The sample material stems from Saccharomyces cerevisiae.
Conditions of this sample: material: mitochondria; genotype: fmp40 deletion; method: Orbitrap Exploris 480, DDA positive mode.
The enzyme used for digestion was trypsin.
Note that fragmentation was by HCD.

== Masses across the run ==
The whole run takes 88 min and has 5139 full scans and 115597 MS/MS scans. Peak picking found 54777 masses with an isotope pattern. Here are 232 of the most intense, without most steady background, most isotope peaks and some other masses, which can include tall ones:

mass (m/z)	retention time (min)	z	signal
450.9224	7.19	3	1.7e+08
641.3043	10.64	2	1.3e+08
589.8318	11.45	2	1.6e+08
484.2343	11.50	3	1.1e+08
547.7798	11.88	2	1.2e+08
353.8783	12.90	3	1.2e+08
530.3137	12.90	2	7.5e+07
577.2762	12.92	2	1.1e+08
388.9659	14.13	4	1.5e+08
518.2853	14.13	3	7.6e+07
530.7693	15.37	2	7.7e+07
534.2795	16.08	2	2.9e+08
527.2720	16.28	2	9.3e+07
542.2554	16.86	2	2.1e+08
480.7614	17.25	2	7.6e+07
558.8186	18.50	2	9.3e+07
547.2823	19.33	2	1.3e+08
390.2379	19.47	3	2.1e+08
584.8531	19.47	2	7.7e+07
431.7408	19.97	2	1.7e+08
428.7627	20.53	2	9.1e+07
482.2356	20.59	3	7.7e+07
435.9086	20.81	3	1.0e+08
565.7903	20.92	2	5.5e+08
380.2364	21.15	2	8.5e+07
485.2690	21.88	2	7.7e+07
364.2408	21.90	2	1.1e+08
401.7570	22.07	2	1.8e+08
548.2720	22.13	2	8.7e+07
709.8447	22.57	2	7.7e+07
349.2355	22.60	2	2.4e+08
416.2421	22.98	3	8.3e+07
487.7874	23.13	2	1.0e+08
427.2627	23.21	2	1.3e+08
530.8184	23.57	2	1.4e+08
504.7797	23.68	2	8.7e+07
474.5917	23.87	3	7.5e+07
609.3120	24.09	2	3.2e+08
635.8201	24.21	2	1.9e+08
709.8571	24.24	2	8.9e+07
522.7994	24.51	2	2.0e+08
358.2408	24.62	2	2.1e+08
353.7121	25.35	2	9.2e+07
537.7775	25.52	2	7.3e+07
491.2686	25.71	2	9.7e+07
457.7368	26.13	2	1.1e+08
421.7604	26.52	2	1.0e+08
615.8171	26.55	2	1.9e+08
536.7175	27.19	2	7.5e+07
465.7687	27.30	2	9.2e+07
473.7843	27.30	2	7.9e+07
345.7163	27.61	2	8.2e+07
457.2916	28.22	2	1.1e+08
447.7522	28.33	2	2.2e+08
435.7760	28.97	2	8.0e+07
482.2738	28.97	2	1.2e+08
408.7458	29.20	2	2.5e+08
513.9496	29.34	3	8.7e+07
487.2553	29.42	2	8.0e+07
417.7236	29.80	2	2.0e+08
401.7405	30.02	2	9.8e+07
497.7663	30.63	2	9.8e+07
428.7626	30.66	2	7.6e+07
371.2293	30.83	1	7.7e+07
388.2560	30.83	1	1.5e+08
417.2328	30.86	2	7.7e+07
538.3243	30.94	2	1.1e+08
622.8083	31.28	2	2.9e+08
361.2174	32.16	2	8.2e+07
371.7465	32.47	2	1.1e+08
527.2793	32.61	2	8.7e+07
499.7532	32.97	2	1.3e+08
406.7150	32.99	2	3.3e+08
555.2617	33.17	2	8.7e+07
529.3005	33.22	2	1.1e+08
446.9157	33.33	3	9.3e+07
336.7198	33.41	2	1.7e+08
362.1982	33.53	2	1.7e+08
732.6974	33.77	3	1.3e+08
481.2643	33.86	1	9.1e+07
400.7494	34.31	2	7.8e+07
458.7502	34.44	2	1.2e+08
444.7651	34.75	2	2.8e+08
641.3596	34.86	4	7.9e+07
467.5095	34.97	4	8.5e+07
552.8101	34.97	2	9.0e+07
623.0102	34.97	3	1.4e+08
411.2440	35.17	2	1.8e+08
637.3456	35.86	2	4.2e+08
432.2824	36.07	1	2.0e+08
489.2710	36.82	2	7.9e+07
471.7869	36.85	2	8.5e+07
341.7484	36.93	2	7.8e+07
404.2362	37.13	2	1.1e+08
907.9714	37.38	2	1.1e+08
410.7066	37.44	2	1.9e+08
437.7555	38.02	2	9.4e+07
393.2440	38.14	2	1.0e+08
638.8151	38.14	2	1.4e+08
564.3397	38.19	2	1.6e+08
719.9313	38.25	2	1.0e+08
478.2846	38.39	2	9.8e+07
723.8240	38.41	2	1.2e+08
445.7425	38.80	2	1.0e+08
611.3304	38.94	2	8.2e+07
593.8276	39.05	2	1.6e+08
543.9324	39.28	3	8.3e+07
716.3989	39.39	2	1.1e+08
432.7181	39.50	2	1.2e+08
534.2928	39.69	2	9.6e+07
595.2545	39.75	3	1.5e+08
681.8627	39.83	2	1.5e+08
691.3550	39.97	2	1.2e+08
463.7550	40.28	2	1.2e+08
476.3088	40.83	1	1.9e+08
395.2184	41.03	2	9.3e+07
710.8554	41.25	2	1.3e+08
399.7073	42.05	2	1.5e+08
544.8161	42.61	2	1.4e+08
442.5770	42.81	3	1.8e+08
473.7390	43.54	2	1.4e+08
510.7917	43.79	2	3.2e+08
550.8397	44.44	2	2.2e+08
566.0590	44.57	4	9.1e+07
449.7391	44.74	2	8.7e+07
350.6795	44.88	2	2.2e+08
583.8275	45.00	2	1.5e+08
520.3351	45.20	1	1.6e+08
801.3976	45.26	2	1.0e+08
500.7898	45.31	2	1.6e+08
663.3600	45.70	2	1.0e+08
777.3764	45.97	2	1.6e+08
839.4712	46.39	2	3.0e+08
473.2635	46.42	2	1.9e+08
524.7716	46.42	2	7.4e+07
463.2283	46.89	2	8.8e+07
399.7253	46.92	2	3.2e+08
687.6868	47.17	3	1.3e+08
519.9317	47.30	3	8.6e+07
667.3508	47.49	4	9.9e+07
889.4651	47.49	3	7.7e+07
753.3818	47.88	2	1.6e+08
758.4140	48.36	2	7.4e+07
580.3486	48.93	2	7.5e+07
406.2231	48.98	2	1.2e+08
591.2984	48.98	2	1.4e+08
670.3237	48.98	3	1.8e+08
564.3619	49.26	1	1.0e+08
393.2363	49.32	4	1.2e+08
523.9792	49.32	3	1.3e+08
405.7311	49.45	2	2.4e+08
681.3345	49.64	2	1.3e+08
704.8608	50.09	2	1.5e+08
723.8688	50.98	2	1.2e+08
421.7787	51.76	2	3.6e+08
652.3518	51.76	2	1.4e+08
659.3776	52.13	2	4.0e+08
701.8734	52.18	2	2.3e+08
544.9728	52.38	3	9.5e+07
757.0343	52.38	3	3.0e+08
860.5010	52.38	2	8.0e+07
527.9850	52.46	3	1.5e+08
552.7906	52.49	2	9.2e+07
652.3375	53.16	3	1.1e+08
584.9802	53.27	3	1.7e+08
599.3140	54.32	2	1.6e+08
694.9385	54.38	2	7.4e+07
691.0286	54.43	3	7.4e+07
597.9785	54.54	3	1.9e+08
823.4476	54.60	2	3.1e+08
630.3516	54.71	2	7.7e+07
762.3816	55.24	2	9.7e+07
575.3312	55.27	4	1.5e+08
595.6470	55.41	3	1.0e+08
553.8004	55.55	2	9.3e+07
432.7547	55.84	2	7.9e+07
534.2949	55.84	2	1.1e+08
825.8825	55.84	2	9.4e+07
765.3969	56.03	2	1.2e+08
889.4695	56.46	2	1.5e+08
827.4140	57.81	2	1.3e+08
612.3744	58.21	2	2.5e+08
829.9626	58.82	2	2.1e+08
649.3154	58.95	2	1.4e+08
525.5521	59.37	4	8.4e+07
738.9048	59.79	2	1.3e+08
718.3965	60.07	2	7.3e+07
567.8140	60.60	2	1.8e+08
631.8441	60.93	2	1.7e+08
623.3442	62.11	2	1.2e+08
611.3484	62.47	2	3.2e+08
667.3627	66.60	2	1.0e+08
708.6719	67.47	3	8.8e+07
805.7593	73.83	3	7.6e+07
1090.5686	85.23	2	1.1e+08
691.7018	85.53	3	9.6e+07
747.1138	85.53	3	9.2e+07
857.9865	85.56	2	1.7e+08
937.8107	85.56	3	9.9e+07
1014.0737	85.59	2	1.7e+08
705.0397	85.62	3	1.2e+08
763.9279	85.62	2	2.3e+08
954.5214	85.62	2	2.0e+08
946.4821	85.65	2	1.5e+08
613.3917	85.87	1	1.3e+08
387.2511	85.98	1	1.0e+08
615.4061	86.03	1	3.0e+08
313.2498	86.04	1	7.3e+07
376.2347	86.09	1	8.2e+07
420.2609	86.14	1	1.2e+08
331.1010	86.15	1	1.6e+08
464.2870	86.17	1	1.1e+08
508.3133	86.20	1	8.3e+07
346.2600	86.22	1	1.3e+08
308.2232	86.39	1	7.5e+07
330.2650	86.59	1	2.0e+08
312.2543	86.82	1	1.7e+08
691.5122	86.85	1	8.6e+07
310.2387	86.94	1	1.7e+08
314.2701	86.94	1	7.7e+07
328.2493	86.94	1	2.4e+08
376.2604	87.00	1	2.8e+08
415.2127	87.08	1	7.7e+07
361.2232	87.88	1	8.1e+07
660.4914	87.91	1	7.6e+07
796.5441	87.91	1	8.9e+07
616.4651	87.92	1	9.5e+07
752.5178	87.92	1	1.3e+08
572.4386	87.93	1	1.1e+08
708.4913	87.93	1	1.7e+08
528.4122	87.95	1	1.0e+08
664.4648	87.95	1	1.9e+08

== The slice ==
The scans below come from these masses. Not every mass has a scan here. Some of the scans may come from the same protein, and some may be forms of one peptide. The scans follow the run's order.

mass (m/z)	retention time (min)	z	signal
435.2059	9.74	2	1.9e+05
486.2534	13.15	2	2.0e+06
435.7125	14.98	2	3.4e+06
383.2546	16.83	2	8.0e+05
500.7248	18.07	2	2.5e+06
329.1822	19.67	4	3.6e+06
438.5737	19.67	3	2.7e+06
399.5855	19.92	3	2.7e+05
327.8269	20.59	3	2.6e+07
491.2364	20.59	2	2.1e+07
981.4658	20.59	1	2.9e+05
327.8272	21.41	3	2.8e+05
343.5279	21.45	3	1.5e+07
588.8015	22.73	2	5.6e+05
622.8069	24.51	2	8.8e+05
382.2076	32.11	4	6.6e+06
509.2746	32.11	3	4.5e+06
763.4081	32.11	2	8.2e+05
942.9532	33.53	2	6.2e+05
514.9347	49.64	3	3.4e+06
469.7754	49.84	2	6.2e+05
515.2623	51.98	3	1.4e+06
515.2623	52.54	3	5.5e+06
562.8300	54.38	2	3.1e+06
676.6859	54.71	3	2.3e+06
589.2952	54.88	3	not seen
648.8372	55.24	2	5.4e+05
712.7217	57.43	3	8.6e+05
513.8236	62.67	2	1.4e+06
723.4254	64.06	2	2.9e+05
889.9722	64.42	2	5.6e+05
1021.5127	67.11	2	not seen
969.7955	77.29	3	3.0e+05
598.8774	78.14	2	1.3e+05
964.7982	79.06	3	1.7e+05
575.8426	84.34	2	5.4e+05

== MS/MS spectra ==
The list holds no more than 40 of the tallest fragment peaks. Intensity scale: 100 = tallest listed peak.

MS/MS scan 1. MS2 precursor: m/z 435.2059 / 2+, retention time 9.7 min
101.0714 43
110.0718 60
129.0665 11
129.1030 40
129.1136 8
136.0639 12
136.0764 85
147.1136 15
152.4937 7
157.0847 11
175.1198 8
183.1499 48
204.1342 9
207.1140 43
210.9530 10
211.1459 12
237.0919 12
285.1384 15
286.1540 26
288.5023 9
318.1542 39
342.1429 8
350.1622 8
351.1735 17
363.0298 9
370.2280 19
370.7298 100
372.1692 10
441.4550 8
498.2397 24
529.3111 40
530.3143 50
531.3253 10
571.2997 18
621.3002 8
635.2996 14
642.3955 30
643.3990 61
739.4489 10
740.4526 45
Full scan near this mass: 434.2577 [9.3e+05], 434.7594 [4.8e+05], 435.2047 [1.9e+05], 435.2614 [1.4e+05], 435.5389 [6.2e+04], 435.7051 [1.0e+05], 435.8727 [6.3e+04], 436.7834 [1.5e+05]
Ranking:
1) AYHFM[Oxidation]GK (99%)
Protein: ATP synthase subunit K, mitochondrial (ATP19, P81451)
Fragment ions:
mz,ion
110.0718,imm(H)
129.1030,y1-H2O
136.0764,imm(Y)
147.1136,y1
204.1342,y2
207.1140,a2
286.1540,y5-CH4SO++
318.1542,y5++
351.1735,y3
372.1692,b3
498.2397,y4
571.2997,y5-CH4SO
635.2996,y5

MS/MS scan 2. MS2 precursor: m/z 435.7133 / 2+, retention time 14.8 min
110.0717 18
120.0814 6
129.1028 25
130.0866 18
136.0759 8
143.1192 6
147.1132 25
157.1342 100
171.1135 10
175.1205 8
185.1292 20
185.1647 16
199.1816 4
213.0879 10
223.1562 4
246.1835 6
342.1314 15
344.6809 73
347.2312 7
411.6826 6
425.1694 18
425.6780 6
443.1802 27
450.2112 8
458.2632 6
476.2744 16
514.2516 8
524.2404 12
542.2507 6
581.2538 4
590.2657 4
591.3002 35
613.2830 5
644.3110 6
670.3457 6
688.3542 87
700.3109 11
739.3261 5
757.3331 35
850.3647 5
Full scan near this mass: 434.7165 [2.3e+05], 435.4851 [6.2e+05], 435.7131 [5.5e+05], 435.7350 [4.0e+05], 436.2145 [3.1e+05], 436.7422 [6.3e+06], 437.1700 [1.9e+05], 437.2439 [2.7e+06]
Ranking:
1) IGSYSGMR (90%)
Protein: Small ribosomal subunit protein uS13m (SWS2, P53937)
Fragment ions:
mz,ion
136.0759,imm(Y)
143.1192,a2
171.1135,b2
175.1205,y1
450.2112,y4
613.2830,y5
700.3109,y6
739.3261,y7-H2O
757.3331,y7

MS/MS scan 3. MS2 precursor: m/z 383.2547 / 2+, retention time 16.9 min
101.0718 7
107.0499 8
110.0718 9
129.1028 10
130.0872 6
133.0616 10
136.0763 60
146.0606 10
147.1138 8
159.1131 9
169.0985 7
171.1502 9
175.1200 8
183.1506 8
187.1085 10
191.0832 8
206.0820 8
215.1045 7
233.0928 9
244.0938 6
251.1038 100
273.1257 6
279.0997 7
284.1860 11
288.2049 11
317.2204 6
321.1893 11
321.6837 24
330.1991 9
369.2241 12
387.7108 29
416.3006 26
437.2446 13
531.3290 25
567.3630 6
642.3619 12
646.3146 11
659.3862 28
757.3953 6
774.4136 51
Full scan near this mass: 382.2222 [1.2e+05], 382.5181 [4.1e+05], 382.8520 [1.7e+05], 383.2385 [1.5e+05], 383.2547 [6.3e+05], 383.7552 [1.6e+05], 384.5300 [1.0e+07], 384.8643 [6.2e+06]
Ranking:
1) VVHILGK (90%)
Protein: Small ribosomal subunit protein uS13m (SWS2, P53937)
Fragment ions:
mz,ion
110.0718,imm(H)
129.1028,y1-H2O
130.0872,y1-NH3
147.1138,y1
171.1502,a2
187.1085,y2-NH3
284.1860,y5++
317.2204,y3
567.3630,y5

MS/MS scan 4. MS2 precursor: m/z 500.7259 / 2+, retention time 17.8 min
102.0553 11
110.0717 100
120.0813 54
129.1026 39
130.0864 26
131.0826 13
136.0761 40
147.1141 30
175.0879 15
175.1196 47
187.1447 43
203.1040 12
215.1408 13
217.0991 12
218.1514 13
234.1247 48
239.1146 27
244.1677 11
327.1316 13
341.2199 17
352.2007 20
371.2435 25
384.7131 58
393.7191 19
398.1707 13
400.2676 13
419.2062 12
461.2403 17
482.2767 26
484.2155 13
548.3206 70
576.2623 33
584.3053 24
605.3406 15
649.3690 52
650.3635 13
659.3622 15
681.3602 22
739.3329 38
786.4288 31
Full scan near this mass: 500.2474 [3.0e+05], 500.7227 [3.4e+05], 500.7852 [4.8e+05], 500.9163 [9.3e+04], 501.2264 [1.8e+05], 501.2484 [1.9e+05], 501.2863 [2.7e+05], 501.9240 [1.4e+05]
Ranking:
1) NFYDENAK (99%)
Protein: Large ribosomal subunit protein uL16m (MRPL16, P38064)
Fragment ions:
mz,ion
102.0553,imm(E)
120.0813,imm(F)
129.1026,y1-H2O
130.0864,y1-NH3
136.0761,imm(Y)
147.1141,y1
218.1514,y2
234.1247,a2
461.2403,y4
576.2623,y5
739.3329,y6

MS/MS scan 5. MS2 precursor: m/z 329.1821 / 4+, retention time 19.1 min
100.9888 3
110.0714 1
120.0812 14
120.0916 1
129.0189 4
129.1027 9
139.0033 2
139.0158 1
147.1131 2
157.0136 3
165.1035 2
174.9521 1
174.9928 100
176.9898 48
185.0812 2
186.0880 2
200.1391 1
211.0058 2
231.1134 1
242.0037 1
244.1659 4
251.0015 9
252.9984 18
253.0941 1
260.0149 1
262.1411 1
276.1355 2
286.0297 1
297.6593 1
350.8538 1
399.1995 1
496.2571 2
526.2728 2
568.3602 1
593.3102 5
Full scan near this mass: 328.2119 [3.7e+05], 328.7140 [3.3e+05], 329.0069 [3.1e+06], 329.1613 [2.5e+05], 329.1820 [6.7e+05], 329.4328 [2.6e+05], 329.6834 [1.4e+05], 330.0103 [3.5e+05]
Ranking:
1) VFQFAKPPHDK (90%)
Protein: Thiosulfate sulfurtransferase RDL2, mitochondrial (RDL2, Q08742)
Fragment ions:
mz,ion
110.0714,imm(H)
120.0812,imm(F)
129.1027,y1-H2O
147.1131,y1
262.1411,y2
399.1995,y3
496.2571,y4
593.3102,b5

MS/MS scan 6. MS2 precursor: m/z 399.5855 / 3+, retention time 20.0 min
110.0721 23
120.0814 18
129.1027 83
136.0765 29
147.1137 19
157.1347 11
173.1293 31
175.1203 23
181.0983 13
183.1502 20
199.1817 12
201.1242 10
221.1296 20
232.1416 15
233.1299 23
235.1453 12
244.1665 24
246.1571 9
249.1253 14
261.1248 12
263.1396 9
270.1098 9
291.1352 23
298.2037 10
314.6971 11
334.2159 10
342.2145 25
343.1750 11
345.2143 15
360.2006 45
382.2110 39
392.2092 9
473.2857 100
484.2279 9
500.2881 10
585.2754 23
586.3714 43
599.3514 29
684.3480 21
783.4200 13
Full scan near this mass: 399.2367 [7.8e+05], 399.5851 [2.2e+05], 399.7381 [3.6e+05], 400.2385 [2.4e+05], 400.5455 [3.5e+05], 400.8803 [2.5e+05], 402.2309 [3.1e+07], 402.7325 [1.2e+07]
Ranking:
1) KLLVDVREPK (90%)
Protein: Thiosulfate sulfurtransferase RDL2, mitochondrial (RDL2, Q08742)
Fragment ions:
mz,ion
129.1027,y1-H2O
147.1137,y1
244.1665,y2
314.6971,y5++

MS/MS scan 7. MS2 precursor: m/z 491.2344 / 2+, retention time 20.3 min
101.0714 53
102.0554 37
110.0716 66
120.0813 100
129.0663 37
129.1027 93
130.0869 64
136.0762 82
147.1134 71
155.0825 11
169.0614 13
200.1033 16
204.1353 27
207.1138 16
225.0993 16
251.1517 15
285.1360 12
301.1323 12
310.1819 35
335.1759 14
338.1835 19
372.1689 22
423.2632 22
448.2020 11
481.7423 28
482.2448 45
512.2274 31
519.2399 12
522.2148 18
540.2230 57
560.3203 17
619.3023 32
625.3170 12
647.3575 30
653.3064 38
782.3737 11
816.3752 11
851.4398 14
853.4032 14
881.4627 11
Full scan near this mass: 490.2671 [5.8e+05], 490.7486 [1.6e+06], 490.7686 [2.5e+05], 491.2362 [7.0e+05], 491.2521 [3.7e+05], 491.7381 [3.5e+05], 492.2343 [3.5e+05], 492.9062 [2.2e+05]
Ranking:
1) GAAYHFMGK (99%)
Protein: ATP synthase subunit K, mitochondrial (ATP19, P81451)
Fragment ions:
mz,ion
101.0714,a2
110.0716,imm(H)
120.0813,imm(F)
129.0663,b2
129.1027,y1-H2O
130.0869,y1-NH3
136.0762,imm(Y)
147.1134,y1
200.1033,b3
204.1353,y2
285.1360,int HF
301.1323,int YH
335.1759,y3
372.1689,int AYH
448.2020,int YHF
482.2448,y4
519.2399,int AYHF
619.3023,y5
782.3737,y6
853.4032,y7

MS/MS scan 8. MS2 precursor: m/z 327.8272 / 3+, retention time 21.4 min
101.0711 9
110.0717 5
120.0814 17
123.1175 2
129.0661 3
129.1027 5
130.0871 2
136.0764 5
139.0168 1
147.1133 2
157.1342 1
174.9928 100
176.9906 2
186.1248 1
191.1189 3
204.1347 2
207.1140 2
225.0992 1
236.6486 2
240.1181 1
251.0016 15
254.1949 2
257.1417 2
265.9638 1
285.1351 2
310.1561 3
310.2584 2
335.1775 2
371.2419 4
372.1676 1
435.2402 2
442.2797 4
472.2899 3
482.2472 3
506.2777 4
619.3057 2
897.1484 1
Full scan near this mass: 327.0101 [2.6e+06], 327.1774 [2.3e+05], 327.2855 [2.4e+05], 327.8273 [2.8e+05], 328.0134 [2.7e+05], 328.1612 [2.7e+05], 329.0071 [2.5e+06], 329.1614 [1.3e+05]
The same neutral mass as scan 7, in a different charge state. Recurring here: scan 7's b2, y1, y2, y3, y4 and y5.
Ranking:
1) GAAYHFMGK (99%)
Protein: ATP synthase subunit K, mitochondrial (ATP19, P81451)
Fragment ions:
mz,ion
101.0711,a2
110.0717,imm(H)
120.0814,imm(F)
129.0661,b2
129.1027,y1-H2O
130.0871,y1-NH3
136.0764,imm(Y)
147.1133,y1
186.1248,y2-H2O
204.1347,y2
310.1561,y5++
335.1775,y3
372.1676,int AYH
482.2472,y4
619.3057,y5

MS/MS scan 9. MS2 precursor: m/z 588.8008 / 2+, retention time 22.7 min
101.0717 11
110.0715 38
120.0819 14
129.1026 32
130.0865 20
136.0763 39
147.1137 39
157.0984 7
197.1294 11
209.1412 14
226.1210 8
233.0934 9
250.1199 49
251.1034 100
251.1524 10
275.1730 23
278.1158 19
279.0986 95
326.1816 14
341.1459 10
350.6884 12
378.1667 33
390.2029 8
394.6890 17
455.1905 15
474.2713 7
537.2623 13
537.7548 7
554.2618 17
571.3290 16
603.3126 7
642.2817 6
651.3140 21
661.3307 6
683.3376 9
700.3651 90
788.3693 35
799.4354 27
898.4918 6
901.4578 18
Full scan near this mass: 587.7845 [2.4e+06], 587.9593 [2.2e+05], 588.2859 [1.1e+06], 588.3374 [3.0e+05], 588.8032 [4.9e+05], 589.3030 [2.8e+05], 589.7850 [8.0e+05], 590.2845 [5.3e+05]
Ranking:
1) DYVVPENNVK (99%)
Protein: Protein SOV1, mitochondrial (SOV1, Q04748)
Fragment ions:
mz,ion
129.1026,y1-H2O
130.0865,y1-NH3
136.0763,imm(Y)
147.1137,y1
197.1294,int VP
251.1034,a2
279.0986,b2
341.1459,int PEN
350.6884,y6++
378.1667,b3
455.1905,int PENN
474.2713,y4
554.2618,int PENNV
603.3126,y5
683.3376,y6-NH3
700.3651,y6
799.4354,y7

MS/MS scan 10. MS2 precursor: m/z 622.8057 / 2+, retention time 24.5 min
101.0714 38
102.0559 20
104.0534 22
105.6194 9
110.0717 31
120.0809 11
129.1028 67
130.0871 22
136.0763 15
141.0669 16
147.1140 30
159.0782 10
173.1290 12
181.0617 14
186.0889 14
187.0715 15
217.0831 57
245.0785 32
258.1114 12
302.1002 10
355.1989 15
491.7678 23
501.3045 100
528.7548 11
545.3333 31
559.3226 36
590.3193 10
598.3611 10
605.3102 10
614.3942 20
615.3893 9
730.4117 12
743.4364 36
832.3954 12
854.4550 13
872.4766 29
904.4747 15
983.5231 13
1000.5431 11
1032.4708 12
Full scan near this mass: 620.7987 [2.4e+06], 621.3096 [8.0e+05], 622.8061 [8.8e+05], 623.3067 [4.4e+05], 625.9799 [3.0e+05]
Ranking:
1) DEQEELPTGVK (99%)
Protein: Protein SOV1, mitochondrial (SOV1, Q04748)
Fragment ions:
mz,ion
101.0714,imm(Q)
102.0559,imm(E)
129.1028,y1-H2O
130.0871,y1-NH3
141.0669,int TG-H2O
147.1140,y1
159.0782,int TG
217.0831,a2
245.0785,b2
258.1114,int EQ
355.1989,int PTGV
491.7678,y9-H2O++
501.3045,y5
614.3942,y6
743.4364,y7
854.4550,y8-H2O
872.4766,y8
983.5231,y9-NH3
1000.5431,y9

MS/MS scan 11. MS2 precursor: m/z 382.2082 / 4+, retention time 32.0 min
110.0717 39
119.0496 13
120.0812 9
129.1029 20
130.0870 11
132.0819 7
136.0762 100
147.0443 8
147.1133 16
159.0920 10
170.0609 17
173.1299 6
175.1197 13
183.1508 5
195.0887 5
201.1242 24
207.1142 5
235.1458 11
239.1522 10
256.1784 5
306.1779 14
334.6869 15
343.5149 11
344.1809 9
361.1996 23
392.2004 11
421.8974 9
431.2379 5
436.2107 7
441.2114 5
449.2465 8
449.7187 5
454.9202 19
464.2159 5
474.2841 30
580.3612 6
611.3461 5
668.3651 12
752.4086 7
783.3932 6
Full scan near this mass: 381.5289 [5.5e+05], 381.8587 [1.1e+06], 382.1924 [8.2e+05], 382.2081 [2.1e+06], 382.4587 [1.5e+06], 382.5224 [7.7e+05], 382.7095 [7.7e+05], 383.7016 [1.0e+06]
Ranking:
1) YVRPLNN[Deamidated]GHLWR (99%)
Protein: Large ribosomal subunit protein uL16m (MRPL16, P38064)
Fragment ions:
mz,ion
110.0717,imm(H)
136.0762,imm(Y)
159.0920,imm(W)
175.1197,y1
195.0887,int GH
235.1458,a2
256.1784,int VR
306.1779,y4++
334.6869,y5++
361.1996,y2
392.2004,y6++
421.8974,y10+++
454.9202,y11+++
474.2841,y3
611.3461,y4
668.3651,y5
783.3932,y6

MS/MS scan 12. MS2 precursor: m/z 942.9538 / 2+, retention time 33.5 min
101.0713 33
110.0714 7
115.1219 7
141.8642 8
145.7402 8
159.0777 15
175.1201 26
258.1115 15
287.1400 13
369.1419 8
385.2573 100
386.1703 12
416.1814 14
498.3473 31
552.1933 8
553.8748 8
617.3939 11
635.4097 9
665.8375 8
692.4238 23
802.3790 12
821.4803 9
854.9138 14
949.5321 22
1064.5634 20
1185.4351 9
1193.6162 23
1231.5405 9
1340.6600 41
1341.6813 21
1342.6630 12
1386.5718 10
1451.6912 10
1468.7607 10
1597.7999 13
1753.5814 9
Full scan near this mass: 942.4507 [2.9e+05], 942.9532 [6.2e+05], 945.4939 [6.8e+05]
Ranking:
1) SAQEQFEDQEGHIPLR with an M+1 precursor (99%)
Protein: Protein SOV1, mitochondrial (SOV1, Q04748)
Fragment ions:
mz,ion
101.0713,imm(Q)
110.0714,imm(H)
159.0777,b2
175.1201,y1
258.1115,int QE
287.1400,b3
385.2573,y3
386.1703,int QEQ
416.1814,b4
498.3473,y4
635.4097,y5
692.4238,y6
821.4803,y7
854.9138,y14-NH3++
949.5321,y8
1064.5634,y9
1193.6162,y10
1340.6600,y11
1386.5718,b12
1451.6912,y12-NH3
1468.7607,y12
1597.7999,y13

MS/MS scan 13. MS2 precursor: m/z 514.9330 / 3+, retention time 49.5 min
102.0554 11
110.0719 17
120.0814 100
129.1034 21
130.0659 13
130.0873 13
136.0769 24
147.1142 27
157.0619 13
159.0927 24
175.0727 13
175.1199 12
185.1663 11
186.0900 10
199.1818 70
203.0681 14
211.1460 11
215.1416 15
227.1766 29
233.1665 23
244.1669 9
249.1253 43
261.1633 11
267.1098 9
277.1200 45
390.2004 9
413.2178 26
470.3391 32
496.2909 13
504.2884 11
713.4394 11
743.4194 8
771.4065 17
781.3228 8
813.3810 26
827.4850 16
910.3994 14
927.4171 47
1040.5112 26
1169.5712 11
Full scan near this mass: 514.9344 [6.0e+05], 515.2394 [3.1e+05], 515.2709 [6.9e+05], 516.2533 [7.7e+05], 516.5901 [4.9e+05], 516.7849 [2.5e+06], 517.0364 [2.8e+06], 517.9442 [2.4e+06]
Ranking:
1) ILFEINGDDLHEK (99%)
Protein: Large ribosomal subunit protein uL16m (MRPL16, P38064)
Fragment ions:
mz,ion
102.0554,imm(E)
110.0719,imm(H)
120.0814,imm(F)
129.1034,y1-H2O
130.0873,y1-NH3
147.1142,y1
199.1818,a2
227.1766,b2
233.1665,int LF-CO
249.1253,int FE-CO
261.1633,int LF
267.1098,int HE
277.1200,int FE
413.2178,y3
813.3810,y7
910.3994,y8-NH3
927.4171,y8
1040.5112,y9

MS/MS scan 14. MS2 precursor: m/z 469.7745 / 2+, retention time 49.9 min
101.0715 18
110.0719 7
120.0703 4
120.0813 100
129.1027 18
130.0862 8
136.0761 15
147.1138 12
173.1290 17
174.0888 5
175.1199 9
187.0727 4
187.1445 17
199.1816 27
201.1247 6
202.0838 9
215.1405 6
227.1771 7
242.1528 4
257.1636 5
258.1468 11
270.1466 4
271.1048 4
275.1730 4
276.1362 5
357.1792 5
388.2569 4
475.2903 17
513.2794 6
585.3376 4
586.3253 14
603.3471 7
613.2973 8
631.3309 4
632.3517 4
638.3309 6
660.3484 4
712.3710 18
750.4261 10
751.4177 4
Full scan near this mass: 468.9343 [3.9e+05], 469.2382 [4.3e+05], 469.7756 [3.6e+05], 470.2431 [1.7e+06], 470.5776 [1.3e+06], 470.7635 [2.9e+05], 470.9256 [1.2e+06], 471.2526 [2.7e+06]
Ranking:
1) LIVSTFMK (90%)
Protein: Protein SOV1, mitochondrial (SOV1, Q04748)
Fragment ions:
mz,ion
120.0813,imm(F)
129.1027,y1-H2O
130.0862,y1-NH3
147.1138,y1
199.1816,a2
227.1771,b2
613.2973,y5
712.3710,y6

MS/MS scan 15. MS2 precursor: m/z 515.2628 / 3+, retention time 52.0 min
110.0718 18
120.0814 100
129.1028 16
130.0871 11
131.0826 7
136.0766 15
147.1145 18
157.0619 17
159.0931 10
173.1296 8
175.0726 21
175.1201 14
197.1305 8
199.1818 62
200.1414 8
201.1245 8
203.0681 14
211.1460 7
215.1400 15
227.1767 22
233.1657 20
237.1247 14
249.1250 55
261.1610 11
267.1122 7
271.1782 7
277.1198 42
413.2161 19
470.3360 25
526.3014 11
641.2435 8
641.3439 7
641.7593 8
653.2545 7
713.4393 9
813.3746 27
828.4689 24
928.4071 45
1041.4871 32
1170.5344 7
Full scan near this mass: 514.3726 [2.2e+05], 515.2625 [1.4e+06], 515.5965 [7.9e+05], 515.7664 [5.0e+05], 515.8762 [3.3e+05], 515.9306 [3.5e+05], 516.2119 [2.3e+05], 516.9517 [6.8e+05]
Compared with scan 13, the neutral mass is about 0.99 Da heavier. Shared peaks include scan 13's b2, y1, y3 and y7. Shifted by that mass: scan 13's y8 to 928.4071, y9 to 1041.4871.
Ranking:
1) ILFEIN[Deamidated]GDDLHEK (99%)
Protein: Large ribosomal subunit protein uL16m (MRPL16, P38064)
Fragment ions:
mz,ion
110.0718,imm(H)
120.0814,imm(F)
129.1028,y1-H2O
130.0871,y1-NH3
147.1145,y1
199.1818,a2
227.1767,b2
233.1657,int LF-CO
249.1250,int FE-CO
261.1610,int LF
267.1122,int HE
277.1198,int FE
413.2161,y3
526.3014,y4
813.3746,y7
928.4071,y8
1041.4871,y9
1170.5344,y10

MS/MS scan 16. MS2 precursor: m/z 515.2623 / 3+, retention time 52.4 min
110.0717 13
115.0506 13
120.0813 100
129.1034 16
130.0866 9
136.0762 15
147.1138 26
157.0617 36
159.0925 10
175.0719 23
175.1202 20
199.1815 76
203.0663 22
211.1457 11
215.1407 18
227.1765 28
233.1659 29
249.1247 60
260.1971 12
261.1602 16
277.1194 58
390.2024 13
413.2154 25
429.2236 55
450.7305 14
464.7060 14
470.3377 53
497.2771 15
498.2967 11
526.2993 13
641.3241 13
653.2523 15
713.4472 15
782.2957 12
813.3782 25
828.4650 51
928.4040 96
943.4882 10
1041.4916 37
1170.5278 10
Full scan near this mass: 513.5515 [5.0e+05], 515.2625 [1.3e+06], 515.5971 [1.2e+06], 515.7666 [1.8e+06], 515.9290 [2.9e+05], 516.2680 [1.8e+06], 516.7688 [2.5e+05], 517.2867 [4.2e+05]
Same precursor as scan 15 and at about the same time. Recurring here: that scan's b2, y1, y3, y4, y7, y8, y9 and y10.
Ranking:
1) ILFEIN[Deamidated]GDDLHEK (99%)
Protein: Large ribosomal subunit protein uL16m (MRPL16, P38064)
Fragment ions:
mz,ion
110.0717,imm(H)
120.0813,imm(F)
129.1034,y1-H2O
130.0866,y1-NH3
147.1138,y1
199.1815,a2
227.1765,b2
233.1659,int LF-CO
249.1247,int FE-CO
261.1602,int LF
277.1194,int FE
390.2024,int LFE
413.2154,y3
464.7060,y8++
526.2993,y4
641.3241,y5
813.3782,y7
928.4040,y8
1041.4916,y9
1170.5278,y10

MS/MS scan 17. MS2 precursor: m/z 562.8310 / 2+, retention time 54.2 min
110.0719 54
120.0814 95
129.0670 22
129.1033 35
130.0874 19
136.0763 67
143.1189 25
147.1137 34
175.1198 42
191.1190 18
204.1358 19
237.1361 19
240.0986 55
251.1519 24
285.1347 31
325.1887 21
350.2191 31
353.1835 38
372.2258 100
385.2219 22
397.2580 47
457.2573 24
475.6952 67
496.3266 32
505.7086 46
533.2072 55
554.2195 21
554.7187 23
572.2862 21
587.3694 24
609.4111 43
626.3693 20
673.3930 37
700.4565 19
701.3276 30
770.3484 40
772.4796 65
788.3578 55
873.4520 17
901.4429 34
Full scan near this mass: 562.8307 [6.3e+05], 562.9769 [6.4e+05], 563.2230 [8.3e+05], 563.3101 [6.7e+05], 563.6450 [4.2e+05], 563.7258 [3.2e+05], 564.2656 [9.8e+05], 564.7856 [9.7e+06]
Ranking:
1) [Gln->pyro-Glu]-QQIYLVHLK (99%)
Protein: Mitochondrial inner membrane m-AAA protease component YTA10 (AFG3, P39925)
Fragment ions:
mz,ion
110.0719,imm(H)
129.1033,y1-H2O
130.0874,y1-NH3
136.0763,imm(Y)
147.1137,y1
240.0986,b2
325.1887,a3
350.2191,int LVH
353.1835,b3
397.2580,y3
496.3266,y4
609.4111,y5
772.4796,y6

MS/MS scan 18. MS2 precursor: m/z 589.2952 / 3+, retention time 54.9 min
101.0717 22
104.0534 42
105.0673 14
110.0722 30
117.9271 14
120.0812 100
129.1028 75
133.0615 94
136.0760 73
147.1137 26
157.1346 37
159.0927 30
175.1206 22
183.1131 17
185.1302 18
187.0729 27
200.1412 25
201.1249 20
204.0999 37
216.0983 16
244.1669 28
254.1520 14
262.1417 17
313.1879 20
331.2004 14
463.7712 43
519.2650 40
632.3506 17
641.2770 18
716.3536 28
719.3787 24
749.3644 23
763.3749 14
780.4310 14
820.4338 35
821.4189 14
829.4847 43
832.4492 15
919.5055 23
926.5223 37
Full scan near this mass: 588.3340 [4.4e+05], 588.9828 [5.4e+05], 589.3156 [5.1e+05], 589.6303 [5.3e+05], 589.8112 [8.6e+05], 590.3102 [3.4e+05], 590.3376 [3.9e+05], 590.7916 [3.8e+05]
Ranking:
1) VTQMANAMVTSLGMSPK (99%)
Protein: Mitochondrial inner membrane m-AAA protease component YTA10 (AFG3, P39925)
Fragment ions:
mz,ion
101.0717,imm(Q)
104.0534,imm(M)
129.1028,y1-H2O
147.1137,y1
183.1131,b2-H2O
201.1249,b2
244.1669,y2
313.1879,y3-H2O
331.2004,y3
519.2650,y5
632.3506,y6
716.3536,b7
719.3787,y7
820.4338,y8
919.5055,y9

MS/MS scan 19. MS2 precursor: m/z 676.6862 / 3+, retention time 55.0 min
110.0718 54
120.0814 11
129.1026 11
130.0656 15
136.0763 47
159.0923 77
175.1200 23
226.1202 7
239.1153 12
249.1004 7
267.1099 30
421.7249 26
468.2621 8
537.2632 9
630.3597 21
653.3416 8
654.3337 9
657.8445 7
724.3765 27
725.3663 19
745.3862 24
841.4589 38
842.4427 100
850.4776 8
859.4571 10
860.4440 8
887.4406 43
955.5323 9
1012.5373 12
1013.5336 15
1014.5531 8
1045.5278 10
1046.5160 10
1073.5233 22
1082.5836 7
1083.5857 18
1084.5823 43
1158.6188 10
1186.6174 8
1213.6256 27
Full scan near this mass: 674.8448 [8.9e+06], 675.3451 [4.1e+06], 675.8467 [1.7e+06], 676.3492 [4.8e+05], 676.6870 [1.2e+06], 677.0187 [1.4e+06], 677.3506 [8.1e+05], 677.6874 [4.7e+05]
Ranking:
1) LDSGISSNLGEEEVVNPLR (60%)
Protein: Peroxisomal membrane protein PEX29 (PEX29, Q03370), if the peptide is right
Fragment ions:
mz,ion
175.1200,y1
859.4571,a9
887.4406,b9
955.5323,y8
1045.5278,a11
1073.5233,b11
1084.5823,y9

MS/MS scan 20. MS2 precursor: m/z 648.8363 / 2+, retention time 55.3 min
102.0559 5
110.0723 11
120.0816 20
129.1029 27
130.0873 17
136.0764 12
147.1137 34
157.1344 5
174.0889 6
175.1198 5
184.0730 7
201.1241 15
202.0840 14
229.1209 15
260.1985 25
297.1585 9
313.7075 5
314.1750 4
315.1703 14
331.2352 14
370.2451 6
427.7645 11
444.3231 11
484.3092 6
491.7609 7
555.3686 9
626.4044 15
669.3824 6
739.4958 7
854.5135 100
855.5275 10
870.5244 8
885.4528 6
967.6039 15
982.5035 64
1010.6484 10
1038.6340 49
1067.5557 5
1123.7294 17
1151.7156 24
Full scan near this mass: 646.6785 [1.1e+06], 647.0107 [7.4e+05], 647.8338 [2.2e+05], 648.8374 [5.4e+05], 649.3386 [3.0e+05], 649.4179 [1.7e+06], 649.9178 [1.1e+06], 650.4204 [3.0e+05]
Ranking:
1) NSIPSEFAYLR (99%)
Protein: Protein PET130 (PET130, P47065)
Fragment ions:
mz,ion
102.0559,imm(E)
120.0816,imm(F)
136.0764,imm(Y)
174.0889,a2
175.1198,y1
184.0730,b2-H2O
202.0840,b2
297.1585,b3-H2O
315.1703,b3
491.7609,y8++
669.3824,y5
885.4528,y7
982.5035,y8

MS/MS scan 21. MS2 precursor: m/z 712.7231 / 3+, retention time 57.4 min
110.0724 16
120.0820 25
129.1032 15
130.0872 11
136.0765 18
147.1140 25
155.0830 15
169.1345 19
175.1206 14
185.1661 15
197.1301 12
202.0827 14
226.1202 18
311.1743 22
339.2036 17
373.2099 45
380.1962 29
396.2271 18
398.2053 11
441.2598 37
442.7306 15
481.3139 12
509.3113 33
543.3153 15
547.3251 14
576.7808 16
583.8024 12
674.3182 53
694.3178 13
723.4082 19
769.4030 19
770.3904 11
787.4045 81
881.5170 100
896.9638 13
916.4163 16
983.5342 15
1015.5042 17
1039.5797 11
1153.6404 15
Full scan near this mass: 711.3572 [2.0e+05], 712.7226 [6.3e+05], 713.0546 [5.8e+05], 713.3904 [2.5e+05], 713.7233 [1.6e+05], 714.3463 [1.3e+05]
Ranking:
1) M[Oxidation]PTTINIPVNSAPGALGLPEK (90%)
Protein: Thiosulfate sulfurtransferase RDL2, mitochondrial (RDL2, Q08742)
Fragment ions:
mz,ion
129.1032,y1-H2O
130.0872,y1-NH3
147.1140,y1
155.0830,int PG
169.1345,int PV-CO
197.1301,int PV
202.0827,int NS
226.1202,int APG
311.1743,int PVN
339.2036,int PGAL
373.2099,y3
396.2271,int PGALG
398.2053,int PVNS
441.2598,y9++
509.3113,int PGALGL
543.3153,y5
674.3182,b6
723.4082,y15-NH3++
769.4030,b7-H2O
770.3904,b7-NH3
787.4045,b7
881.5170,y9
983.5342,b9
1039.5797,y11
1153.6404,y12

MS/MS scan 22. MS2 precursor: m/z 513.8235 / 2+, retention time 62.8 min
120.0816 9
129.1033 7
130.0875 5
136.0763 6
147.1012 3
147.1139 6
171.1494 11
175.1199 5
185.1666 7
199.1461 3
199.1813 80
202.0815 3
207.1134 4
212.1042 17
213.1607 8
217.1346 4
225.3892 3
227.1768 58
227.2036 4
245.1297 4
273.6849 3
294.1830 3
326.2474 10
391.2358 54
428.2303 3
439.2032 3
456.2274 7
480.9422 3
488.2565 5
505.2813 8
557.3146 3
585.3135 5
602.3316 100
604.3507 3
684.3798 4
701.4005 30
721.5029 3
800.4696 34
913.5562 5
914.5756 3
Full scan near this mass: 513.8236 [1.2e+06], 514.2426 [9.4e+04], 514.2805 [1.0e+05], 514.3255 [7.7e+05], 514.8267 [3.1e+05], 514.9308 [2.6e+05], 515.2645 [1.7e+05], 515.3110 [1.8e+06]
Ranking:
1) LLVVPNPFK (99%)
Protein: ATP synthase subunit K, mitochondrial (ATP19, P81451)
Fragment ions:
mz,ion
120.0816,imm(F)
129.1033,y1-H2O
130.0875,y1-NH3
147.1139,y1
171.1494,int VV-CO
185.1666,int LV-CO
199.1461,int VV
199.1813,a2
212.1042,int PN
213.1607,int LV
217.1346,int PF-CO
227.1768,b2
245.1297,int PF
294.1830,y2
326.2474,b3
391.2358,y3
456.2274,int PNPF
488.2565,y4-NH3
505.2813,y4
585.3135,y5-NH3
602.3316,y5
684.3798,y6-NH3
701.4005,y6
800.4696,y7
913.5562,y8

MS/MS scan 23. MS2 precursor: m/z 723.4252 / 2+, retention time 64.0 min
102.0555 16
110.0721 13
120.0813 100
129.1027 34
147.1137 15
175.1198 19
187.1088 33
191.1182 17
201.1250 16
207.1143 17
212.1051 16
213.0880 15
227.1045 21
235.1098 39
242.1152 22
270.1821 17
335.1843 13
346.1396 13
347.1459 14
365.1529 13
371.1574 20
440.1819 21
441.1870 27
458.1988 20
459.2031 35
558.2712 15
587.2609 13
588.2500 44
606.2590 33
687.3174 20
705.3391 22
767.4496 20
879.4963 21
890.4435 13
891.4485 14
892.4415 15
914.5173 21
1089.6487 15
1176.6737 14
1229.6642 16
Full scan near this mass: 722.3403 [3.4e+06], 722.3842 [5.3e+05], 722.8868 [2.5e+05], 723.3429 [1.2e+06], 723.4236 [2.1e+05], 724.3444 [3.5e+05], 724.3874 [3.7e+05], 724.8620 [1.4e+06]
Ranking:
1) GVISPIQAYVTIGK (90%)
Protein: Protein PET130 (PET130, P47065)
Fragment ions:
mz,ion
129.1027,a2
147.1137,y1
187.1088,y2-NH3
270.1821,b3
879.4963,y8
1089.6487,y10
1176.6737,y11

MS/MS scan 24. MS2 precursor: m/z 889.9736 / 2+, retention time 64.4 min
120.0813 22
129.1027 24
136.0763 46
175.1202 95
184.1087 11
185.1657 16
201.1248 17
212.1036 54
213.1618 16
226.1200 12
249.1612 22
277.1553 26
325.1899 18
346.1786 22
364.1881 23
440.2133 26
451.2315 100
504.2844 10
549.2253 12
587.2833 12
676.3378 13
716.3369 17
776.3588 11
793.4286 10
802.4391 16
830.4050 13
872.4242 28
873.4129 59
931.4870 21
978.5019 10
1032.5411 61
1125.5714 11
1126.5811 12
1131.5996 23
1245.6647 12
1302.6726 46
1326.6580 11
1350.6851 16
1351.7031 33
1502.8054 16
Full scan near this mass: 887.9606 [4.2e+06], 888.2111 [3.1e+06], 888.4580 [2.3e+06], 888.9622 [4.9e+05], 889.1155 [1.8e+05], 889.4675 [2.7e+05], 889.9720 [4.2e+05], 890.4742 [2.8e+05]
Ranking:
1) YLSIGNVTEANILTDR (99%)
Protein: Protein SOV1, mitochondrial (SOV1, Q04748)
Fragment ions:
mz,ion
136.0763,imm(Y)
175.1202,y1
201.1248,int LS
249.1612,a2
277.1553,b2
346.1786,b3-H2O
364.1881,b3
504.2844,y4
802.4391,y7
931.4870,y8
1032.5411,y9
1131.5996,y10
1245.6647,y11
1302.6726,y12
1502.8054,y14

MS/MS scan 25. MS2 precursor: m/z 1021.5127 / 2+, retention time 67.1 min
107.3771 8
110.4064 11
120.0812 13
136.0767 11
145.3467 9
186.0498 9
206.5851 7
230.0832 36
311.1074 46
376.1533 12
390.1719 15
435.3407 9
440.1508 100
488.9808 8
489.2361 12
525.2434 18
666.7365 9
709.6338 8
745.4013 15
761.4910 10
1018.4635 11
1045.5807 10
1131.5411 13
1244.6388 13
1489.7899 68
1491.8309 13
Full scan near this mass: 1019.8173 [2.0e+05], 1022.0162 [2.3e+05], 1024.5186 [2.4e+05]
Ranking:
1) YM[Oxidation]EIPGTTQEDAAFLLVK (60%)
Protein: Protein SOV1, mitochondrial (SOV1, Q04748), if the peptide is right
Fragment ions:
mz,ion
120.0812,imm(F)
136.0767,imm(Y)
311.1074,b2
376.1533,b3-CH4SO
390.1719,int M[Oxidation]EI
440.1508,b3
489.2361,b4-CH4SO
745.4013,y14++
761.4910,y7
1489.7899,y14

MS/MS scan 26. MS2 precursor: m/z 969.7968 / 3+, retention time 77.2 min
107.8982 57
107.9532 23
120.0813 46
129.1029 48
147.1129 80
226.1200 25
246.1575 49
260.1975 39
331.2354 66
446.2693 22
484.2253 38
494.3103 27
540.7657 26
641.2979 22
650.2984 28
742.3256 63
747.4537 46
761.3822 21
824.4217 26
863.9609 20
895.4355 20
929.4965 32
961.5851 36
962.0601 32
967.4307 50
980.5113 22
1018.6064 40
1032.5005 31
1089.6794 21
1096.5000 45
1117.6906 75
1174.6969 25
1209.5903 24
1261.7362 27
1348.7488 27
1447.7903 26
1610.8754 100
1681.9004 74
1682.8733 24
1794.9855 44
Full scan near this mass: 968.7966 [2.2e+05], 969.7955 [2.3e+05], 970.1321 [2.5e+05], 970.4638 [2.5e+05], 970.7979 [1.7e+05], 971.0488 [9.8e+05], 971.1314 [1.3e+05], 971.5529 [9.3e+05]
Ranking:
1) M[Oxidation]HQLSEPQIMSIASELSTM[Oxidation]TIEGDAR (90%)
Protein: Small ribosomal subunit protein uS13m (SWS2, P53937)
Fragment ions:
mz,ion
246.1575,y2
484.2253,b8++
540.7657,b9++
641.2979,b11-NH3++
742.3256,b6
761.3822,y7
967.4307,b8
1032.5005,y10-CH4SO
1096.5000,y10
1209.5903,y11

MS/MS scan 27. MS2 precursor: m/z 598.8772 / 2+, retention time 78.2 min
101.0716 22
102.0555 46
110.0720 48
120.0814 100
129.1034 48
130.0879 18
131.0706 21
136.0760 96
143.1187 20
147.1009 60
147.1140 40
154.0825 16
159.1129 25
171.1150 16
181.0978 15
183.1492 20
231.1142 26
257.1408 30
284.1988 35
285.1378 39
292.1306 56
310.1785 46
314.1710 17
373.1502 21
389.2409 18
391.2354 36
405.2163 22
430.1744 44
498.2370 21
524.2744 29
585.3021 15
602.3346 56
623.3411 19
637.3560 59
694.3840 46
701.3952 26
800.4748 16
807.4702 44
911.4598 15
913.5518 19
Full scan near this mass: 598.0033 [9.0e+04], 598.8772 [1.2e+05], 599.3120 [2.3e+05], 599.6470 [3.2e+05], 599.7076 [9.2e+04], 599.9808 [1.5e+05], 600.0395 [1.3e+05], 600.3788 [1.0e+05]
Compared with scan 22, the neutral mass is about 170.11 Da heavier. Shared peaks include scan 22's y1, y3, y5, y6, y7 and y8.
Ranking:
1) LGLLVVPNPFK (99%)
Protein: ATP synthase subunit K, mitochondrial (ATP19, P81451)
Fragment ions:
mz,ion
120.0814,imm(F)
129.1034,y1-H2O
130.0879,y1-NH3
143.1187,a2
147.1140,y1
171.1150,b2
284.1988,b3
391.2354,y3
585.3021,y5-NH3
602.3346,y5
701.3952,y6
800.4748,y7
913.5518,y8

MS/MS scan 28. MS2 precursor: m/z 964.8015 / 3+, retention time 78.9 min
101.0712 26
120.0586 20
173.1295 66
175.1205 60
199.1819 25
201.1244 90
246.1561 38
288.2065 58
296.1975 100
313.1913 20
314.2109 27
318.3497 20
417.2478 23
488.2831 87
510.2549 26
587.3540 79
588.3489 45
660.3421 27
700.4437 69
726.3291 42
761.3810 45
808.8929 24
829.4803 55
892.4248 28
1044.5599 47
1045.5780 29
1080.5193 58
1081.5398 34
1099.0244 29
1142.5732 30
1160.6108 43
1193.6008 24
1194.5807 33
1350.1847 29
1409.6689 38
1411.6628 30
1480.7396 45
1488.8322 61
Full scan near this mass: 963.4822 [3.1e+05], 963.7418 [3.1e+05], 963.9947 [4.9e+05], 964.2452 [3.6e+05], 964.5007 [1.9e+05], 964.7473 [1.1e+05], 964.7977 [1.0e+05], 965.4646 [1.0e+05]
Ranking:
1) MHQLSEPQIM[Oxidation]SIASELSTMTIEGDAR with an M+1 precursor (90%)
Protein: Small ribosomal subunit protein uS13m (SWS2, P53937)
Fragment ions:
mz,ion
101.0712,imm(Q)
175.1205,y1
246.1561,y2
510.2549,b4
660.3421,y6
726.3291,b6
761.3810,y7
892.4248,y8
1080.5193,y10
1193.6008,y11
1409.6689,y13
1411.6628,b12

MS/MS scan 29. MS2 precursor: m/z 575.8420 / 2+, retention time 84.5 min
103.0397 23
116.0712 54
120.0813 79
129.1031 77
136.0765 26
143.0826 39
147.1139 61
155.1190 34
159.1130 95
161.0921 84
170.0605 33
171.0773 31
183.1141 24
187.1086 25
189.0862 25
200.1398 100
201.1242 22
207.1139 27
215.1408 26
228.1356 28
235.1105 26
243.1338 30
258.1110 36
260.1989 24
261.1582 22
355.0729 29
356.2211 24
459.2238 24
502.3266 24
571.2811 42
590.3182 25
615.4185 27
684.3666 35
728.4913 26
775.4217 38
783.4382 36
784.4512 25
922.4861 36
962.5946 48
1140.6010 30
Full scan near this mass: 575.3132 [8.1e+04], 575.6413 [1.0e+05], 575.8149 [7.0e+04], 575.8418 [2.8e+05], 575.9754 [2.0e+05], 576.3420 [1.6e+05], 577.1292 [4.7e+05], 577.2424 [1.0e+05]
Ranking:
1) STSFLLEILK (99%)
Protein: Protein SOV1, mitochondrial (SOV1, Q04748)
Fragment ions:
mz,ion
120.0813,imm(F)
129.1031,y1-H2O
147.1139,y1
161.0921,a2
171.0773,b2-H2O
189.0862,b2
258.1110,b3-H2O
260.1989,y2
356.2211,int LLE
502.3266,y4
615.4185,y5
728.4913,y6
962.5946,y8

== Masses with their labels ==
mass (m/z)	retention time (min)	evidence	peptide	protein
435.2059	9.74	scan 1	AYHFM[Oxidation]GK	ATP19
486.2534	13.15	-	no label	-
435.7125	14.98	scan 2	IGSYSGMR	SWS2
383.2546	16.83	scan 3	VVHILGK	SWS2
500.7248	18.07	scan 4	NFYDENAK	MRPL16
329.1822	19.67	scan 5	VFQFAKPPHDK	RDL2
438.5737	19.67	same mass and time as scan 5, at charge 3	VFQFAKPPHDK	RDL2
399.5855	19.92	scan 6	KLLVDVREPK	RDL2
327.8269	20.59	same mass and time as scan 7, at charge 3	GAAYHFMGK	ATP19
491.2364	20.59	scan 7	GAAYHFMGK	ATP19
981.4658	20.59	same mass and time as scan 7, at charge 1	GAAYHFMGK	ATP19
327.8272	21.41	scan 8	GAAYHFMGK	ATP19
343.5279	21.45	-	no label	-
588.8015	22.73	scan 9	DYVVPENNVK	SOV1
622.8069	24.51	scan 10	DEQEELPTGVK	SOV1
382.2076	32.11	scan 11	YVRPLNN[Deamidated]GHLWR	MRPL16
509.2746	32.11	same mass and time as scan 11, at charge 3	YVRPLNN[Deamidated]GHLWR	MRPL16
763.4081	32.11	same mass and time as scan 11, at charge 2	YVRPLNN[Deamidated]GHLWR	MRPL16
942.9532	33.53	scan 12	SAQEQFEDQEGHIPLR with an M+1 precursor	SOV1
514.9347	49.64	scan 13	ILFEINGDDLHEK	MRPL16
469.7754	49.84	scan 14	LIVSTFMK	SOV1
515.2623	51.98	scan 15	ILFEIN[Deamidated]GDDLHEK	MRPL16
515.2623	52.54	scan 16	ILFEIN[Deamidated]GDDLHEK	MRPL16
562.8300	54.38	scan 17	[Gln->pyro-Glu]-QQIYLVHLK	AFG3
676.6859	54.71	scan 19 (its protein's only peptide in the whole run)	LDSGISSNLGEEEVVNPLR (uncertain)	PEX29, if the peptide is right (rests on one peptide)
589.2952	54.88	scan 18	VTQMANAMVTSLGMSPK	AFG3
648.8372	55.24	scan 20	NSIPSEFAYLR	PET130
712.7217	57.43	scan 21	M[Oxidation]PTTINIPVNSAPGALGLPEK	RDL2
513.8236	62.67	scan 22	LLVVPNPFK	ATP19
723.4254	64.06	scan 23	GVISPIQAYVTIGK	PET130
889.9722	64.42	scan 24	YLSIGNVTEANILTDR	SOV1
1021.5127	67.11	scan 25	YM[Oxidation]EIPGTTQEDAAFLLVK (uncertain)	SOV1, if the peptide is right
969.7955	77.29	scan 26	M[Oxidation]HQLSEPQIMSIASELSTM[Oxidation]TIEGDAR	SWS2
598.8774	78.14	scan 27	LGLLVVPNPFK	ATP19
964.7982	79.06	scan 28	MHQLSEPQIM[Oxidation]SIASELSTMTIEGDAR with an M+1 precursor	SWS2
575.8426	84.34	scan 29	STSFLLEILK	SOV1

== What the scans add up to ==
- Scans 1, 7, 8, 22 and 27: 4 peptides of ATP synthase subunit K, mitochondrial (ATP19, P81451). These scans cover residues 2-10 and 25-35 of its 68 residues.
- Scans 2, 3, 26 and 28: 3 peptides of Small ribosomal subunit protein uS13m (SWS2, P53937). These scans cover residues 2-8, 47-72 and 85-92 of its 143 residues.
- Scans 4, 11, 13, 15 and 16: 3 peptides of Large ribosomal subunit protein uL16m (MRPL16, P38064). These scans cover residues 100-111, 147-159 and 202-209 of its 232 residues.
- Scans 5, 6 and 21: 3 peptides of Thiosulfate sulfurtransferase RDL2, mitochondrial (RDL2, Q08742). These scans cover residues 49-58, 65-85 and 90-100 of its 149 residues.
- Scans 9, 10, 12, 14, 24 and 29: 6 peptides of Protein SOV1, mitochondrial (SOV1, Q04748). These scans cover residues 171-196, 340-355, 370-380, 464-473 and 759-766 of its 898 residues. Scan 25 may belong here too.
- Scans 17 and 18: 2 peptides of Mitochondrial inner membrane m-AAA protease component YTA10 (AFG3, P39925). These scans cover residues 466-474 and 638-654 of its 761 residues.
- Scans 20 and 23: 2 peptides of Protein PET130 (PET130, P47065). These scans cover residues 92-105 and 191-201 of its 347 residues.